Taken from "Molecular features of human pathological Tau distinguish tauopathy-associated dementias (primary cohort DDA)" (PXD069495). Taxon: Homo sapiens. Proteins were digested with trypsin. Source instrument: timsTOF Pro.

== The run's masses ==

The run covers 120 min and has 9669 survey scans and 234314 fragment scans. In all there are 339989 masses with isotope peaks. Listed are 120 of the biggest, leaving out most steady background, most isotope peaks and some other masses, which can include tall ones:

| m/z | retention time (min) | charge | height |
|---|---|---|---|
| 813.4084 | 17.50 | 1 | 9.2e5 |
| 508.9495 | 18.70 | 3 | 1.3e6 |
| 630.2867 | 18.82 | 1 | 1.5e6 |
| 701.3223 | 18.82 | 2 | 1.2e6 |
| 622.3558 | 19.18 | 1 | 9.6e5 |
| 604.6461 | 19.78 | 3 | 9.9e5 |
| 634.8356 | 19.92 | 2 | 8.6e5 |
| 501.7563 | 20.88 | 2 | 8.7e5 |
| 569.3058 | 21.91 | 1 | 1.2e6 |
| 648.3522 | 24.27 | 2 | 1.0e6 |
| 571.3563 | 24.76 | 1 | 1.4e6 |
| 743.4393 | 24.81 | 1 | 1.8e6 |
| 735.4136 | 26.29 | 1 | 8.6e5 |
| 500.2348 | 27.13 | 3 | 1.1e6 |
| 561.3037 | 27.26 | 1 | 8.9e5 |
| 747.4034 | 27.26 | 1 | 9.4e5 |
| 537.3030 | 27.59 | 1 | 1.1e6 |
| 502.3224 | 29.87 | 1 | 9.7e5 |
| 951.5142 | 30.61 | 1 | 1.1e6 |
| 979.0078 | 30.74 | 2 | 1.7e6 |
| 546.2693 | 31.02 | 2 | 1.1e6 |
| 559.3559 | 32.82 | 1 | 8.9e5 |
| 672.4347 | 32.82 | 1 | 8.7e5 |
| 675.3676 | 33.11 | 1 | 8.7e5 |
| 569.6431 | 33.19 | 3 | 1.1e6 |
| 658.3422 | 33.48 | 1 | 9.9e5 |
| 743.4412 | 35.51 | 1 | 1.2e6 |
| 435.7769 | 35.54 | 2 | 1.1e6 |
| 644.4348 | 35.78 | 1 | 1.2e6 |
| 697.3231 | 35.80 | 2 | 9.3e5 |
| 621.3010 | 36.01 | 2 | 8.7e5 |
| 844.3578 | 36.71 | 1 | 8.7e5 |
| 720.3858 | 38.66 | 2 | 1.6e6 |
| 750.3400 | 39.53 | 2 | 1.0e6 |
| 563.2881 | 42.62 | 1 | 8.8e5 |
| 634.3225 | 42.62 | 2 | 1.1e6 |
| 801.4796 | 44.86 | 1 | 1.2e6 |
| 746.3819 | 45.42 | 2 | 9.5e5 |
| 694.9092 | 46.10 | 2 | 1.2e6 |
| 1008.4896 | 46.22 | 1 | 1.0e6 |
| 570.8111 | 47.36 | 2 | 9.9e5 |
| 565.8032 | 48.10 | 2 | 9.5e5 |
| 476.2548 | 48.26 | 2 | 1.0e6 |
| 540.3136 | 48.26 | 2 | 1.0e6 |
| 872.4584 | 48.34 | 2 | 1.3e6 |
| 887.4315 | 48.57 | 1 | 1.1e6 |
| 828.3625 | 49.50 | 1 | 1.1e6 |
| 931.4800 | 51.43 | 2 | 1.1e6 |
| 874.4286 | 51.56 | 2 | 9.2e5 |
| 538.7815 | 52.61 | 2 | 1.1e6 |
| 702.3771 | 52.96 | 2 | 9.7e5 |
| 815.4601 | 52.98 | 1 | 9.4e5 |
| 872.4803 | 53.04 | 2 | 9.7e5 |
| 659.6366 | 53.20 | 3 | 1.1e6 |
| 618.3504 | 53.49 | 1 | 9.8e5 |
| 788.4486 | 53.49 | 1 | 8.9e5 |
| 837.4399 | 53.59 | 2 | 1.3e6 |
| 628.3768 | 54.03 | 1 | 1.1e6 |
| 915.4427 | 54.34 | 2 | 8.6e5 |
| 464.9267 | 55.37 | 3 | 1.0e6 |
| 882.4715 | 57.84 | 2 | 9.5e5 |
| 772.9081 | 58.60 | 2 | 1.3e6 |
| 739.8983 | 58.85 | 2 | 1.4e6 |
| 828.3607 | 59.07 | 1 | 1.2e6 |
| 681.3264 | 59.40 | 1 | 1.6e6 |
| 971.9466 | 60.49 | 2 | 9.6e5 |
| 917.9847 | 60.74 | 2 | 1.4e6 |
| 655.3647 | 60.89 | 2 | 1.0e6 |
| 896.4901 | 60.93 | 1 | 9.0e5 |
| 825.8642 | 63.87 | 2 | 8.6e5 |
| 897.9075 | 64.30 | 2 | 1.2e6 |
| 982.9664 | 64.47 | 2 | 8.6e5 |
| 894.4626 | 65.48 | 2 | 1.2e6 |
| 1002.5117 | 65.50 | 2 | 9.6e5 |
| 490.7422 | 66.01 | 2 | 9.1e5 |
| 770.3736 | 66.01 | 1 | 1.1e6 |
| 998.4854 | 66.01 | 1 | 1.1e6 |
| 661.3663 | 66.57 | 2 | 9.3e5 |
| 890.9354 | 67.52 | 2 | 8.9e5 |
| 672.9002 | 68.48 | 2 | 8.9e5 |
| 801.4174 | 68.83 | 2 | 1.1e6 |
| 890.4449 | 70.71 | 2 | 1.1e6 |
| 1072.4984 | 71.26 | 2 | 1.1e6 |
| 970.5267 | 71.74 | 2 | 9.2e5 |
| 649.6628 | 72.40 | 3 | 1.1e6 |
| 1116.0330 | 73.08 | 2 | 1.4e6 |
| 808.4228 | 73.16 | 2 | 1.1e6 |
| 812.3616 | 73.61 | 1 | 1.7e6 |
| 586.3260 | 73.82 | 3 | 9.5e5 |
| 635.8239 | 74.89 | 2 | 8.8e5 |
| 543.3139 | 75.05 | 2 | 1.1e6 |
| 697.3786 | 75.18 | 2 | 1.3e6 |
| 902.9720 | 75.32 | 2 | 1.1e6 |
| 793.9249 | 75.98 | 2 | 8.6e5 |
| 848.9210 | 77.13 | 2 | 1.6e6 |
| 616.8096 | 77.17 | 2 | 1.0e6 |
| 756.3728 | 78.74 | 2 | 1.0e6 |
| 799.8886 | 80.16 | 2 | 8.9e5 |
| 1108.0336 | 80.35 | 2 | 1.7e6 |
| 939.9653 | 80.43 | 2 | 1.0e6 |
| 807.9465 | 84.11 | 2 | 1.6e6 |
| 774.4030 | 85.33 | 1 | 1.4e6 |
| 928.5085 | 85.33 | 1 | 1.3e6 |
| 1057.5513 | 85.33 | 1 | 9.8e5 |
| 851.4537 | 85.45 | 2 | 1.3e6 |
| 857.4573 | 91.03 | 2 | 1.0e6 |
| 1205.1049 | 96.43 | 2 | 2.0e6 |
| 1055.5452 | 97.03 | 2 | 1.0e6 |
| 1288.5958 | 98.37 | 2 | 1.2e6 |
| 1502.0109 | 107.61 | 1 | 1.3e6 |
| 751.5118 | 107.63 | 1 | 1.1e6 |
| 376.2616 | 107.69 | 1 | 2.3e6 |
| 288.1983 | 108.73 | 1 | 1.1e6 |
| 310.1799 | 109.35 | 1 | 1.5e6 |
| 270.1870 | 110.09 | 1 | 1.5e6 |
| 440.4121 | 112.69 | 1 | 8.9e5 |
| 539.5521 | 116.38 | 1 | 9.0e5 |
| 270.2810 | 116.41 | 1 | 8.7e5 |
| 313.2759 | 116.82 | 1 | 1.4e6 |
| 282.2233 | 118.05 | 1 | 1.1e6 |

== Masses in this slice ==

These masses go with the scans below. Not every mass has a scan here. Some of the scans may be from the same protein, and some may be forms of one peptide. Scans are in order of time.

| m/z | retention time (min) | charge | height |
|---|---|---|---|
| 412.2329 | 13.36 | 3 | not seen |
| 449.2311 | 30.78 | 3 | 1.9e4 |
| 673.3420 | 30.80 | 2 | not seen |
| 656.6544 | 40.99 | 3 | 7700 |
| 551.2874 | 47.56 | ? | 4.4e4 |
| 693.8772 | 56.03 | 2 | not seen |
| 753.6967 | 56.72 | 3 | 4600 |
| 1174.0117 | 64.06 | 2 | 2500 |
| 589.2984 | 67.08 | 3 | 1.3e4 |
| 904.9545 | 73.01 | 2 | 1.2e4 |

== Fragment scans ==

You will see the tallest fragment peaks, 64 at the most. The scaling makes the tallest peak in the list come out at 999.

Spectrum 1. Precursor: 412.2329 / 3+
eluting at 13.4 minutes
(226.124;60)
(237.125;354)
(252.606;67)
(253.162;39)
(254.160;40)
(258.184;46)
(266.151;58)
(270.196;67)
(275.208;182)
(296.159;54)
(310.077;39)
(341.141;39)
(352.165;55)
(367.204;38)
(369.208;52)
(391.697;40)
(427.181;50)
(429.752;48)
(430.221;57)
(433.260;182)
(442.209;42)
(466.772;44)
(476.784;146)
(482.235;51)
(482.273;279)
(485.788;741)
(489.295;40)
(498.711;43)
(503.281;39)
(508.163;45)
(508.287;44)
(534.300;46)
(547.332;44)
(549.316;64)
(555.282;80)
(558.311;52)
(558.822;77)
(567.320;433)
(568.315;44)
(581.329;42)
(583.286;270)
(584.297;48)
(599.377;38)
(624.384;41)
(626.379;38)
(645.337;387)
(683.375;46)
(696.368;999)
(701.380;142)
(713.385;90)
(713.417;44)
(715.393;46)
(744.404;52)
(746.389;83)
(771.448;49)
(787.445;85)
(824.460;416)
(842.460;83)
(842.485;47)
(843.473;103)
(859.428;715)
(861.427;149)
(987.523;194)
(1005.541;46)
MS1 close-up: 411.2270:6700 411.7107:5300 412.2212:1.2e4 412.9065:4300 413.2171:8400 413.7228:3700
Peak annotations:
m/z 237.125: a2
m/z 258.184: y2-NH3
m/z 275.208: y2
m/z 427.181: internal PDVD
m/z 476.784: y8-H2O^2
m/z 482.273: internal LRPD
m/z 485.788: y8^2
m/z 489.295: y4
m/z 534.300: b4
m/z 555.282: internal PDVDK
m/z 558.311: y9-H2O^2
m/z 567.320: y9^2
m/z 683.375: y6-H2O
m/z 701.380: y6
m/z 746.389: b6
Shortlist:
1. TYLRPDVDKK (very high, 99%)

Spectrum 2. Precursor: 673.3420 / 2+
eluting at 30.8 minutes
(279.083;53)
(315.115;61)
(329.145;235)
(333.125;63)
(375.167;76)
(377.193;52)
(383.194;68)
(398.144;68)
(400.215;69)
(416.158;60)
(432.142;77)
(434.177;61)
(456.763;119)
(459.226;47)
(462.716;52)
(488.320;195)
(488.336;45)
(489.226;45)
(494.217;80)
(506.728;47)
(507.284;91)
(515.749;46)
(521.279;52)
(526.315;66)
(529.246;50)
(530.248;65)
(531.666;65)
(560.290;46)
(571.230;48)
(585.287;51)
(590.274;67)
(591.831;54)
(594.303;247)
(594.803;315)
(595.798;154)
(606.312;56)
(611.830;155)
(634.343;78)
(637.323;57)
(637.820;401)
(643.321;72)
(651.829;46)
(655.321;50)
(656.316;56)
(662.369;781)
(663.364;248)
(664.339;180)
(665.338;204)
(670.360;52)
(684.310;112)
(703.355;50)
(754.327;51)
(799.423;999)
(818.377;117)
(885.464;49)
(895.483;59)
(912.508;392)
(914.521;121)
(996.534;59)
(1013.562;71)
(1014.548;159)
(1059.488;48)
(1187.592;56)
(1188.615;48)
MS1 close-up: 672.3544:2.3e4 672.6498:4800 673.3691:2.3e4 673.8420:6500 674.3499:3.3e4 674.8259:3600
Peak annotations:
m/z 315.115: b3-H2O
m/z 333.125: b3
m/z 375.167: internal C[Propionamide]SI
m/z 400.215: y6^2
m/z 416.158: b4-H2O
m/z 434.177: b4
m/z 456.763: y7^2
m/z 488.320: y4
m/z 507.284: y8^2
m/z 529.246: b5-H2O
m/z 594.303: y9^2
m/z 594.803: y9^2 M+1
m/z 637.820: y10^2
m/z 656.316: a6
m/z 662.369: y5
m/z 664.339: p-H2O^2
m/z 684.310: b6
m/z 799.423: y6
m/z 895.483: y7-NH3
m/z 912.508: y7
m/z 996.534: y8-NH3
m/z 1013.562: y8
m/z 1187.592: y9
Shortlist:
1. ASC[Propionamide]TLHC[Propionamide]SILR (very high, 99%)

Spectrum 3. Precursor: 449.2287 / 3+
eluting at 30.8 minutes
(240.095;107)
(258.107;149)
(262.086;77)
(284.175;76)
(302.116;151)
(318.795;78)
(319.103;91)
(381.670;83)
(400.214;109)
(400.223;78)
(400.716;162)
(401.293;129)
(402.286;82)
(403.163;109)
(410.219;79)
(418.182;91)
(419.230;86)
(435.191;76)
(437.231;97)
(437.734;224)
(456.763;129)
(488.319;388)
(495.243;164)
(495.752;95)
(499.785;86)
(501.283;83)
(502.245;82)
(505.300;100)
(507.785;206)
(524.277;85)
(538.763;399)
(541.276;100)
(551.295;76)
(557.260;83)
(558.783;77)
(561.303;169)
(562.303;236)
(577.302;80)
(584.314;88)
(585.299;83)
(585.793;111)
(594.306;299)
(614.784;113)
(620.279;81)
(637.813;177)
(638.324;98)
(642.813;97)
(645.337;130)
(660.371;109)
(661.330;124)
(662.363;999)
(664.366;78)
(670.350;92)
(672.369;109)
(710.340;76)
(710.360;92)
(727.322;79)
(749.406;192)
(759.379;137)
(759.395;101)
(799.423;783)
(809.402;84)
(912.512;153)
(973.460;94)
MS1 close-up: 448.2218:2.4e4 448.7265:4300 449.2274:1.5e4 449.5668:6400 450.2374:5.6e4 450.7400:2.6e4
The same neutral mass as scan 2, at another charge and at about the same time. Recurring here: scan 2's y4, y5, y6, y6^2, y7, y7^2, y9^2 and y10^2.
Peak annotations:
m/z 400.214: y6^2
m/z 401.293: y3
m/z 456.763: y7^2
m/z 488.319: y4
m/z 585.299: y9-H2O^2
m/z 585.793: y9-NH3^2
m/z 594.306: y9^2
m/z 637.813: y10^2
m/z 645.337: y5-NH3
m/z 662.363: y5
m/z 799.423: y6
m/z 912.512: y7
Shortlist:
1. ASC[Propionamide]TLHC[Propionamide]SILR (very high, 99%)

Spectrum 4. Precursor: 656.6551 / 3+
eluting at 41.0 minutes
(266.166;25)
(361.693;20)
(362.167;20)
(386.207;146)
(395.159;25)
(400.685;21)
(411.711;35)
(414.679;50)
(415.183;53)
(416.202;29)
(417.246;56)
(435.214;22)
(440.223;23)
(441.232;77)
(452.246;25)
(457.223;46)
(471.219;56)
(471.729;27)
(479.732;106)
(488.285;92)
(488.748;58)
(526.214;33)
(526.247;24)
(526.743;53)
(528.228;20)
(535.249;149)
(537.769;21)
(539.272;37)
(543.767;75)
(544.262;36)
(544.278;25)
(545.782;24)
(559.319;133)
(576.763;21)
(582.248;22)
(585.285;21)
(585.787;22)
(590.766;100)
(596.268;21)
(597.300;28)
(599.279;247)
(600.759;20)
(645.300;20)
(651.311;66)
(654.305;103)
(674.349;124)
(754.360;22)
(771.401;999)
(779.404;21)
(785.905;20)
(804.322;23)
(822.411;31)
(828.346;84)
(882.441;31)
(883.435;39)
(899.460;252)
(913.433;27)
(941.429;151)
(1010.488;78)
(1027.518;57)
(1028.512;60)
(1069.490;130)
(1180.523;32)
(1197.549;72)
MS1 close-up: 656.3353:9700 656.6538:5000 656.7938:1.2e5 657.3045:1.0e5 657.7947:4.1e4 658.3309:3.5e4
Peak annotations:
m/z 266.166: b2
m/z 386.207: y7^2
m/z 414.679: b6^2
m/z 415.183: b6^2 M+1
m/z 417.246: y3
m/z 435.214: b3-NH3
m/z 441.232: y8-H2O^2
m/z 452.246: b3
m/z 471.219: b7^2
m/z 488.285: y4
m/z 526.247: b8-H2O^2
m/z 535.249: b8^2
m/z 539.272: b4
m/z 559.319: y5
m/z 590.766: b9-NH3^2
m/z 599.279: b9^2
m/z 654.305: b5
m/z 674.349: y6
m/z 771.401: y7
m/z 828.346: b6
m/z 882.441: y8-NH3
m/z 899.460: y8
m/z 913.433: a7
m/z 941.429: b7
m/z 1010.488: y9-NH3
m/z 1027.518: y9
m/z 1069.490: b8
m/z 1180.523: b9-NH3
m/z 1197.549: b9
Shortlist:
1. KHWSDC[Propionamide]LQQPDAALER (very high, 99%)

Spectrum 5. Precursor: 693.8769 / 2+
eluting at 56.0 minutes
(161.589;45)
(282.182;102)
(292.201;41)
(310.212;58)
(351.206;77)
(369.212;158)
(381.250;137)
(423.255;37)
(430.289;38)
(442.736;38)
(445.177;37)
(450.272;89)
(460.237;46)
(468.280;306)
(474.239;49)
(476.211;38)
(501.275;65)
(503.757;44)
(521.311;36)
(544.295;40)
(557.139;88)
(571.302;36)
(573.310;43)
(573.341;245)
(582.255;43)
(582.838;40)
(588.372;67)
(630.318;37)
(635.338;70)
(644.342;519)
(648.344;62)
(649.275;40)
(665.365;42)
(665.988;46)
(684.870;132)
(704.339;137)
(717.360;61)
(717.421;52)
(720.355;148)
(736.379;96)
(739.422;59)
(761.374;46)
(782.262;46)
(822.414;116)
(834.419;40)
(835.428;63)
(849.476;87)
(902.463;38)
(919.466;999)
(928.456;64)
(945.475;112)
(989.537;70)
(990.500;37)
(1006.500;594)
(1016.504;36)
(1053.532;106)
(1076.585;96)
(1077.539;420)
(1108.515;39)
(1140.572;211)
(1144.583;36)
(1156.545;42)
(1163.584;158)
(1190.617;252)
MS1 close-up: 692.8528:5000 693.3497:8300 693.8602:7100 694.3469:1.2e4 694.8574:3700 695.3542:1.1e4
Peak annotations:
m/z 282.182: internal PLA
m/z 292.201: b3-H2O
m/z 310.212: b3
m/z 369.212: internal PLAS
m/z 381.250: b4
m/z 450.272: b5-H2O
m/z 460.237: y9^2
m/z 468.280: b5
m/z 503.757: y10^2
m/z 635.338: y13-H2O^2
m/z 644.342: y13^2
m/z 648.344: y6
m/z 684.870: p-H2O^2
m/z 822.414: y8
m/z 919.466: y9
m/z 1006.500: y10
m/z 1077.539: y11
m/z 1190.617: y12
Shortlist:
1. VPLASPSSMSAALR (very high, 99%)

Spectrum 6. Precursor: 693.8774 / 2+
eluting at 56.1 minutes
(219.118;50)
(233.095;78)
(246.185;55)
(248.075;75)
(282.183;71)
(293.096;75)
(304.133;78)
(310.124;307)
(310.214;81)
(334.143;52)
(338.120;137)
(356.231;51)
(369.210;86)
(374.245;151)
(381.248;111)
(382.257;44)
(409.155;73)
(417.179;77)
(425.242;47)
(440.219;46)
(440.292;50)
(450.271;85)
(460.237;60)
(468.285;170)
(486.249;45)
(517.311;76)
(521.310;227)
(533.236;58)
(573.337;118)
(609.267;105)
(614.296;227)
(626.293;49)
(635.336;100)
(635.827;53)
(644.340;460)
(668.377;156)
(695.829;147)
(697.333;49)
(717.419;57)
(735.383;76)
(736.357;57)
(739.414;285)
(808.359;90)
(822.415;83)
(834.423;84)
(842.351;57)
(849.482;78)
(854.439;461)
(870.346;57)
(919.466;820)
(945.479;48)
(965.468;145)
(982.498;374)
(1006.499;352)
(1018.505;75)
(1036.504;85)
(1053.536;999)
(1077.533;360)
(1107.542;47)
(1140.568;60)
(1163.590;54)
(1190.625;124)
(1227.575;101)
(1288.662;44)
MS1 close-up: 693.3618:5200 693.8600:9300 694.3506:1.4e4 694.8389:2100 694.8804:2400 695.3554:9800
The same precursor as scan 5 and at about the same time. Recurring here: that scan's b5, y8, y9, y9^2, y10, y11, y12 and y13^2.
Peak annotations:
m/z 282.183: internal PLA
m/z 310.214: b3
m/z 369.210: internal PLAS
m/z 381.248: b4
m/z 450.271: b5-H2O
m/z 460.237: y9^2
m/z 468.285: b5
m/z 517.311: y5
m/z 635.336: y13-H2O^2
m/z 635.827: y13-NH3^2
m/z 644.340: y13^2
m/z 735.383: y7
m/z 822.415: y8
m/z 919.466: y9
m/z 1006.499: y10
m/z 1077.533: y11
m/z 1190.625: y12
Shortlist:
1. VPLASPSSMSAALR (very high, 99%)

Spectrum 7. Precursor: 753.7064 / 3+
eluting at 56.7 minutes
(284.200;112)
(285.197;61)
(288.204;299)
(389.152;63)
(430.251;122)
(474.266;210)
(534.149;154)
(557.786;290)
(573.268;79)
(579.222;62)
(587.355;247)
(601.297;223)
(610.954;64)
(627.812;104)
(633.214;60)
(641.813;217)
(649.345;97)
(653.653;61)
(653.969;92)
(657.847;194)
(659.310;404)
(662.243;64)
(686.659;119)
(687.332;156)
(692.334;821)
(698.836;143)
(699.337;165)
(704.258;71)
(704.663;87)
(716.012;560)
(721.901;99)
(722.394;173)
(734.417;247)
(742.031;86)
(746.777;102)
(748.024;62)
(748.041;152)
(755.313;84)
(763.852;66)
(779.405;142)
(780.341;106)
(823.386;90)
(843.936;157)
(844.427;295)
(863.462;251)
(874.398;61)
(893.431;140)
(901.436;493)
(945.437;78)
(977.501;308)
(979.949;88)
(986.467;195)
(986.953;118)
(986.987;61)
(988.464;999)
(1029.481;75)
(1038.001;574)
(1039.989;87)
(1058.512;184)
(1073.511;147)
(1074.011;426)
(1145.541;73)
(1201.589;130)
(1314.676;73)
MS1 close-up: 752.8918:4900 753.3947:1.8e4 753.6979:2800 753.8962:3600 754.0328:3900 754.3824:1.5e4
Peak annotations:
m/z 284.200: b3
m/z 288.204: y2
m/z 389.152: internal VC[Propionamide]D
m/z 474.266: y4
m/z 534.149: internal C[Propionamide]DED
m/z 557.786: y9^2
m/z 573.268: b5
m/z 587.355: y5
m/z 601.297: y10^2
m/z 641.813: b11^2
m/z 657.847: y11^2
m/z 659.310: y16^3
m/z 692.334: y17^3
m/z 698.836: b12^2
m/z 699.337: b12^2 M+1
m/z 716.012: y18^3
m/z 721.901: y12^2
m/z 734.417: y6
m/z 748.024: p-NH3^3
m/z 779.405: y13^2
m/z 843.936: y14^2
m/z 863.462: y7
m/z 893.431: b15^2
m/z 901.436: y15^2
m/z 945.437: b8
m/z 977.501: y8
m/z 979.949: y16-NH3^2
m/z 986.467: b17^2
m/z 988.464: y16^2
m/z 1029.481: y17-NH3^2
m/z 1038.001: y17^2
m/z 1058.512: b9
m/z 1073.511: y18^2
m/z 1145.541: b10
m/z 1201.589: y10
m/z 1314.676: y11
Shortlist:
1. IAVC[Propionamide]DEDKLSHNEFIGEIR (very high, 99%)

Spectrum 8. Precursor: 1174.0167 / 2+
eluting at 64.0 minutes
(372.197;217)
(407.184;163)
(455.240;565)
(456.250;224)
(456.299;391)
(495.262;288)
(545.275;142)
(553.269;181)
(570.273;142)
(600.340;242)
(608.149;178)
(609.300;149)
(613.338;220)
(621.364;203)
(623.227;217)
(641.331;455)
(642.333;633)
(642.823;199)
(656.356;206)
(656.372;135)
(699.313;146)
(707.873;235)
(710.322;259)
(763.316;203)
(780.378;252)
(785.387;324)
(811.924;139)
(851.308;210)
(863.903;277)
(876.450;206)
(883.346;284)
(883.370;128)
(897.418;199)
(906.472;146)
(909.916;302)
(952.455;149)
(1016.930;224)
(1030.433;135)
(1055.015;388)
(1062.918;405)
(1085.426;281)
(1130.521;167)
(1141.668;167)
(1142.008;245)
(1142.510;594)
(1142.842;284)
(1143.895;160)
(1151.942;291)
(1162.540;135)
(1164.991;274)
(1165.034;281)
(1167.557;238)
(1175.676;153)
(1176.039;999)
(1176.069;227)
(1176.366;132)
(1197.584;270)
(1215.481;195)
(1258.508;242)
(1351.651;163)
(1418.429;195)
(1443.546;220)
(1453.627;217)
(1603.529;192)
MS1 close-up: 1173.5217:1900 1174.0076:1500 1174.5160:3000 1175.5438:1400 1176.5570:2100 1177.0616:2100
Peak annotations: no assignments
Shortlist: no confident match

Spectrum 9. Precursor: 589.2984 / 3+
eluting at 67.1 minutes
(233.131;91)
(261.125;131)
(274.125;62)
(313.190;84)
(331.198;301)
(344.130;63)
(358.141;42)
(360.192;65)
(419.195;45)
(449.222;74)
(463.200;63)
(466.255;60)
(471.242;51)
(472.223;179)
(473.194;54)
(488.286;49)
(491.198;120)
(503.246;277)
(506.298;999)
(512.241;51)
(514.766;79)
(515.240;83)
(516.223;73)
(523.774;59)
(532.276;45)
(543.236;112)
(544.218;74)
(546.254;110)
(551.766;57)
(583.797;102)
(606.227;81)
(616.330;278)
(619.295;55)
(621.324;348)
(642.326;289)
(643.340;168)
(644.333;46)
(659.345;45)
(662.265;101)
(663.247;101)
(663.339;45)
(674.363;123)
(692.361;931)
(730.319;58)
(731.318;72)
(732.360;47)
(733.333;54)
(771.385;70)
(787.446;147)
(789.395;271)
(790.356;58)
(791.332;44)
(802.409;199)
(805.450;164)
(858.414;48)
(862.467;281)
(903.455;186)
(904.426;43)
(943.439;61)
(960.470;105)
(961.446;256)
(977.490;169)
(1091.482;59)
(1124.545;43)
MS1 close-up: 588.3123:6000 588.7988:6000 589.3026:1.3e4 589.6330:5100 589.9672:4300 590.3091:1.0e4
Peak annotations:
m/z 261.125: internal PY
m/z 344.130: internal PMD
m/z 360.192: internal PYV
m/z 472.223: b9-H2O^2
m/z 488.286: y4-H2O
m/z 491.198: internal PMDF
m/z 506.298: y4
m/z 606.227: internal PMDFN[Deamidated]
m/z 621.324: y5
m/z 642.326: b6
m/z 663.247: internal PMDFN[Deamidated]G
m/z 692.361: y6
m/z 771.385: b7-H2O
m/z 787.446: y7-H2O
m/z 789.395: b7
m/z 805.450: y7
m/z 862.467: y8
m/z 904.426: b8
m/z 943.439: b9-H2O
m/z 960.470: y9-NH3
m/z 961.446: b9
m/z 977.490: y9
m/z 1124.545: y10
Shortlist:
1. GLKPMDFN[Deamidated]GLADPYVK (high, 90%)

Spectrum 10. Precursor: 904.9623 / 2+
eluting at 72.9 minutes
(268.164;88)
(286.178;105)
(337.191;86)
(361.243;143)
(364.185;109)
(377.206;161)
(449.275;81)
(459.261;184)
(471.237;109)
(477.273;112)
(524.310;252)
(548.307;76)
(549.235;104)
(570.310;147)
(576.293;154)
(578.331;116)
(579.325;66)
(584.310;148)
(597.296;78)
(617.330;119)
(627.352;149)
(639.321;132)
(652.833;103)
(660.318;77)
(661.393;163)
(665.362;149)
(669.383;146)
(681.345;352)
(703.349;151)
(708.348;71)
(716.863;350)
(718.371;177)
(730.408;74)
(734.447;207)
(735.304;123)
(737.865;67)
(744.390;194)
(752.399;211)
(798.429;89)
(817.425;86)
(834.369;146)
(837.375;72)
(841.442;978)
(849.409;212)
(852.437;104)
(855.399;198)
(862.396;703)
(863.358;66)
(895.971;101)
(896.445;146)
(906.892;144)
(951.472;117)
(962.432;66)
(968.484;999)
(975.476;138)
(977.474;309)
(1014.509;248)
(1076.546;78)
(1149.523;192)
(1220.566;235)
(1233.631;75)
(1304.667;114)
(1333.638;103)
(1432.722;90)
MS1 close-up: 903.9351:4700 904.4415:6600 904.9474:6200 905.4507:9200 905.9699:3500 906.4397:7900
Peak annotations:
m/z 377.206: y4
m/z 576.293: y7
m/z 639.321: b5
m/z 652.833: b12^2
m/z 681.345: b13^2
m/z 708.348: b6-H2O
m/z 716.863: b14^2
m/z 744.390: y9
m/z 837.375: b7-H2O
m/z 841.442: y10
m/z 855.399: b7
m/z 895.971: p-H2O^2
m/z 896.445: p-NH3^2
m/z 968.484: b8
m/z 1233.631: b11
m/z 1304.667: b12
m/z 1432.722: b14
Shortlist:
1. WHTLTSELPPAAGALSSA (high, 90%)

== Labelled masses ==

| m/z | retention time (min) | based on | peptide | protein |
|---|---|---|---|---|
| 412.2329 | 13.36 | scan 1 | TYLRPDVDKK | DOC2A (or a close relative) |
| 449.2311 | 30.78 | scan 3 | ASC[Propionamide]TLHC[Propionamide]SILR | DOC2A |
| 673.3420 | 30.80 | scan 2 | ASC[Propionamide]TLHC[Propionamide]SILR | DOC2A |
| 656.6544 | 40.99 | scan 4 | KHWSDC[Propionamide]LQQPDAALER | DOC2A |
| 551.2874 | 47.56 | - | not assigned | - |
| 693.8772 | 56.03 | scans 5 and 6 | VPLASPSSMSAALR | DOC2A |
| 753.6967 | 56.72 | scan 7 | IAVC[Propionamide]DEDKLSHNEFIGEIR | DOC2A |
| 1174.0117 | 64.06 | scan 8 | not assigned | - |
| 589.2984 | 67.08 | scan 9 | GLKPMDFN[Deamidated]GLADPYVK | DOC2A |
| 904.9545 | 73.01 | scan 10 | WHTLTSELPPAAGALSSA | DOC2A |

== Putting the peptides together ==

- Scans 1, 2, 3, 4, 5, 6, 7, 9 and 10: 7 peptides of Double C2-like domain-containing protein alpha (DOC2A, Q14183). These scans cover residues 102-112, 115-130, 177-195, 217-230, 293-302 and 367-400 of its 400 residues. 1 of the peptides could also come from a close relative.